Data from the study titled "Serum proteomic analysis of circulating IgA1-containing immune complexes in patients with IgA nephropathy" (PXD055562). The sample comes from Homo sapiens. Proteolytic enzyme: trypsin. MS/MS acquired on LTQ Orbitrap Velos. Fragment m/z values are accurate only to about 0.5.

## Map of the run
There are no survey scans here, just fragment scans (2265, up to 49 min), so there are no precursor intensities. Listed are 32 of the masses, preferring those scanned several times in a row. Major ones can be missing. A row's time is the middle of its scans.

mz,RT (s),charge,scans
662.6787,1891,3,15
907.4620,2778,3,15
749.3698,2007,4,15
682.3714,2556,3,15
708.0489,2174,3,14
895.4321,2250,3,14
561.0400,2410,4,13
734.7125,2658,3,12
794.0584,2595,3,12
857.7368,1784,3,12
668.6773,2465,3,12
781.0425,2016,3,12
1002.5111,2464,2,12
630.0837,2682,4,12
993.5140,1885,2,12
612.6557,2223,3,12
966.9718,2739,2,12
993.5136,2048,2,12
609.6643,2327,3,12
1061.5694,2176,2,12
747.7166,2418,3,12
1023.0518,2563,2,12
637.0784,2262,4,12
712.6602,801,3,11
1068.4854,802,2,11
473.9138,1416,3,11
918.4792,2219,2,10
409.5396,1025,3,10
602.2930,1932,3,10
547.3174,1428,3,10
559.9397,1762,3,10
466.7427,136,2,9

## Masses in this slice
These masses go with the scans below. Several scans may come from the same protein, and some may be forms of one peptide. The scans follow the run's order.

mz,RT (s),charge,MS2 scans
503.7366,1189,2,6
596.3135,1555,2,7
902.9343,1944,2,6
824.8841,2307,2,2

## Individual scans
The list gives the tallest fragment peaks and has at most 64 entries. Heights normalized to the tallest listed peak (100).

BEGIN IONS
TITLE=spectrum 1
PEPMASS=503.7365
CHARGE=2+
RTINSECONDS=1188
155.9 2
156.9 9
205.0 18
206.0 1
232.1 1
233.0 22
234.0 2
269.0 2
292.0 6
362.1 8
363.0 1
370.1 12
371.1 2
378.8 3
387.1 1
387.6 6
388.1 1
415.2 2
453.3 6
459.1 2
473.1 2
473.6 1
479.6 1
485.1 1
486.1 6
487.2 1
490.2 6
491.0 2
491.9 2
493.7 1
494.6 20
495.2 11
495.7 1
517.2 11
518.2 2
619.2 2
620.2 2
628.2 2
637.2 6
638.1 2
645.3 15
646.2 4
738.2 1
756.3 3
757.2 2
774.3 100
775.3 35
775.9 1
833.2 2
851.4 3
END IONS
Proposed sequence: TMEQFTIH - 99%
Assignments: [(269.0, "y2"), (370.1, "y3"), (517.2, "y4"), (645.3, "y5"), (774.3, "y6"), (387.6, "y6++"), (453.3, "y7++"), (233.0, "b2"), (362.1, "b3"), (490.2, "b4"), (637.2, "b5"), (851.4, "b7"), (756.3, "y6-H2O"), (378.8, "y6-H2O++"), (205.0, "a2"), (494.6, "p-H2O++"), (363.0, "b3 isotope"), (371.1, "y3 isotope"), (491.0, "b4 isotope"), (518.2, "y4 isotope"), (638.1, "b5 isotope"), (646.2, "y5 isotope"), (775.3, "y6 isotope")]

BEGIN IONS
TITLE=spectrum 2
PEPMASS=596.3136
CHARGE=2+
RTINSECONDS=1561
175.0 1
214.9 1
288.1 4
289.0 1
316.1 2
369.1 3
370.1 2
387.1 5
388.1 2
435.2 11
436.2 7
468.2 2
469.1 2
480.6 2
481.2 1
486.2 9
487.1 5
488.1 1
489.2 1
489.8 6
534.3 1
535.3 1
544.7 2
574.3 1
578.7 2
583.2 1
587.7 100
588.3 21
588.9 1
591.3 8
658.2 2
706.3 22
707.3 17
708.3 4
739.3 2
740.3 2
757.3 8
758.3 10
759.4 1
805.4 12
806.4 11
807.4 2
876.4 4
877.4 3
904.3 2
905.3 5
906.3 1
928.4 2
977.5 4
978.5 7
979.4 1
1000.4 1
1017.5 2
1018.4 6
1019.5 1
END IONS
Proposed sequence: VDTATLRSELS - 99%
Assignments: [(435.2, "y4"), (591.3, "y5"), (805.4, "y7"), (876.4, "y8"), (977.5, "y9"), (387.1, "b4"), (757.3, "b7"), (369.1, "b4-H2O"), (739.3, "b7-H2O"), (288.1, "a3"), (587.7, "p-H2O++")]

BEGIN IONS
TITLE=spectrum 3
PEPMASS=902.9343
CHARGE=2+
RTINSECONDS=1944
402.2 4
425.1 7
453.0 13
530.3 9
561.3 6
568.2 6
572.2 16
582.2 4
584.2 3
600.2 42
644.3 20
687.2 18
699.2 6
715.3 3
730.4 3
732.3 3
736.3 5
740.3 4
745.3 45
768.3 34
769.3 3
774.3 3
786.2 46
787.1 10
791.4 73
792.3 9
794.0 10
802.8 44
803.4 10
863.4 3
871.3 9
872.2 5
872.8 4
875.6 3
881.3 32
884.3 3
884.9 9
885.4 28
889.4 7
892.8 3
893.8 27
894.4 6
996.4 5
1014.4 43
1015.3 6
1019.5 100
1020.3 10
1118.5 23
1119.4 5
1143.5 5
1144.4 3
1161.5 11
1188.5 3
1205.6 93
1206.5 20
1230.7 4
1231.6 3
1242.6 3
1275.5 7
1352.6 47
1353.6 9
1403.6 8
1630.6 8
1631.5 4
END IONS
Proposed sequence: AEDHFSVIDFNQNIR - 99%
Assignments: [(402.2, "y3"), (530.3, "y4"), (644.3, "y5"), (791.4, "y6"), (1019.5, "y8"), (1118.5, "y9"), (1205.6, "y10"), (1352.6, "y11"), (745.3, "y12++"), (802.8, "y13++"), (453.0, "b4"), (600.2, "b5"), (687.2, "b6"), (786.2, "b7"), (1014.4, "b9"), (1161.5, "b10"), (1275.5, "b11"), (1403.6, "b12"), (1630.6, "b14"), (774.3, "y6-NH3"), (889.4, "y7-NH3"), (1188.5, "y10-NH3"), (736.3, "y12-H2O++"), (794.0, "y13-H2O++"), (582.2, "b5-H2O"), (768.3, "b7-H2O"), (881.3, "b8-H2O"), (996.4, "b9-H2O"), (1143.5, "b10-H2O"), (425.1, "a4"), (572.2, "a5"), (871.3, "a8"), (893.8, "p-H2O++"), (769.3, "b7-H2O isotope"), (787.1, "b7 isotope"), (792.3, "y6 isotope"), (1015.3, "b9 isotope"), (1020.3, "y8 isotope"), (1119.4, "y9 isotope"), (1144.4, "b10-H2O isotope"), (1206.5, "y10 isotope"), (1353.6, "y11 isotope"), (1631.5, "b14 isotope")]

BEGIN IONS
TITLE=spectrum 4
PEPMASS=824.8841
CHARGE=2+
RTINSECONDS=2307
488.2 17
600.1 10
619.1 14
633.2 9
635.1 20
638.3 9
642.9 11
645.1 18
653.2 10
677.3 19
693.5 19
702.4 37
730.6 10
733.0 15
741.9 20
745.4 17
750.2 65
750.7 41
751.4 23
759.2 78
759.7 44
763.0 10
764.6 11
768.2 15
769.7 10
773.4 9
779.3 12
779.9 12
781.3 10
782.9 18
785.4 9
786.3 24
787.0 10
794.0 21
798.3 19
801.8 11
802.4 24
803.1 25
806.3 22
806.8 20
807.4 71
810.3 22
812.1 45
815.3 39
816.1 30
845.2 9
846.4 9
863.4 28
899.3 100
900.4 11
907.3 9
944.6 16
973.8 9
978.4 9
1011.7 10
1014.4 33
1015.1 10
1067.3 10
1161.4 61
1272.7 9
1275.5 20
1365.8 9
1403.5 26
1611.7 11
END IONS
Relative to scan 3, the neutral mass is about 156.10 Da lighter. The peaks in common include that scan's b5, b7, b9, b10, b11 and b12. Moved by the same mass: scan 3's y5 to 488.2 (y4 here), y6 to 635.1 (y5 here), y8 to 863.4 (y7 here).
Proposed sequence: AEDHFSVIDFNQNI - 99%
Assignments: [(488.2, "y4"), (635.1, "y5"), (750.2, "y6"), (863.4, "y7"), (600.1, "b5"), (786.3, "b7"), (899.3, "b8"), (1014.4, "b9"), (1161.4, "b10"), (1275.5, "b11"), (1403.5, "b12"), (702.4, "b12++"), (759.2, "b13++"), (768.2, "b7-H2O"), (900.4, "b8 isotope")]

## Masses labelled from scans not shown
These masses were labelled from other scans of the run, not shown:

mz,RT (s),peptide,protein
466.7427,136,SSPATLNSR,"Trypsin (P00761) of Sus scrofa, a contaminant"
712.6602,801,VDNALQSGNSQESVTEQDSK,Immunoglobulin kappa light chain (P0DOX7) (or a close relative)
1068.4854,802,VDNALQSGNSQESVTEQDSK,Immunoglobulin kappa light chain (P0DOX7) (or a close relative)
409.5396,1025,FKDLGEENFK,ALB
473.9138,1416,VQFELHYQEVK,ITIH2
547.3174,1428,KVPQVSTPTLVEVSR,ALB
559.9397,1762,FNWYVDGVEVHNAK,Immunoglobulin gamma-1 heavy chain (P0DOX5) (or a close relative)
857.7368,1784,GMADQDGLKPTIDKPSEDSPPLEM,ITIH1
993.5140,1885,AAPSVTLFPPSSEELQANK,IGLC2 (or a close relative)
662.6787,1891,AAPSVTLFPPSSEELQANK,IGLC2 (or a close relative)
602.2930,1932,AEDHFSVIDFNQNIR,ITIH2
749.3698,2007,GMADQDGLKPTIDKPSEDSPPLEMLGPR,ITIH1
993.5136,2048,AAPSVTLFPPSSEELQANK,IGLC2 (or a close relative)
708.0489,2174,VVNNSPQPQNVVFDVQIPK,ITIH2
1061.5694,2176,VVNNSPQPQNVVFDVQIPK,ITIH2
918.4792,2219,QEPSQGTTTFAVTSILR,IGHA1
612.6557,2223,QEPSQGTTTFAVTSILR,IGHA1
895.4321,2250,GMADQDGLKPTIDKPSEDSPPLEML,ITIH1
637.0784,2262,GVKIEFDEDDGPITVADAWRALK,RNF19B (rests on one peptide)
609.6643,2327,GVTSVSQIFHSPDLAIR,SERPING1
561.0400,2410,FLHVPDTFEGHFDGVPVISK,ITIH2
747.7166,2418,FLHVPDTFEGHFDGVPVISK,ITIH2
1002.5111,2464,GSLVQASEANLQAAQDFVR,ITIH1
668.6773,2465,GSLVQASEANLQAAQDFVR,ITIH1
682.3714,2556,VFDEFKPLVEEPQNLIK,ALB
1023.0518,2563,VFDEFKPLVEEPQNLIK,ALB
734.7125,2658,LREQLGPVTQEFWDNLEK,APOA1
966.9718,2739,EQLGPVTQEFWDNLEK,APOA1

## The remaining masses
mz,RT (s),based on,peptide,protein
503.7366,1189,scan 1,TMEQFTIH,ITIH1
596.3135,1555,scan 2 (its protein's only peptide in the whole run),VDTATLRSELS,SYNE1 (rests on one peptide)
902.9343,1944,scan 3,AEDHFSVIDFNQNIR,ITIH2
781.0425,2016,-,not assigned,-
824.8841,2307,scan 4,AEDHFSVIDFNQNI,ITIH2
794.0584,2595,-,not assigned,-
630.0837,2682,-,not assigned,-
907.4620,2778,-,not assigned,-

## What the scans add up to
- Scans 3 and 4: 2 peptides of Inter-alpha-trypsin inhibitor heavy chain H2 (ITIH2, P19823). These scans cover residues 342-356 of its 946 residues.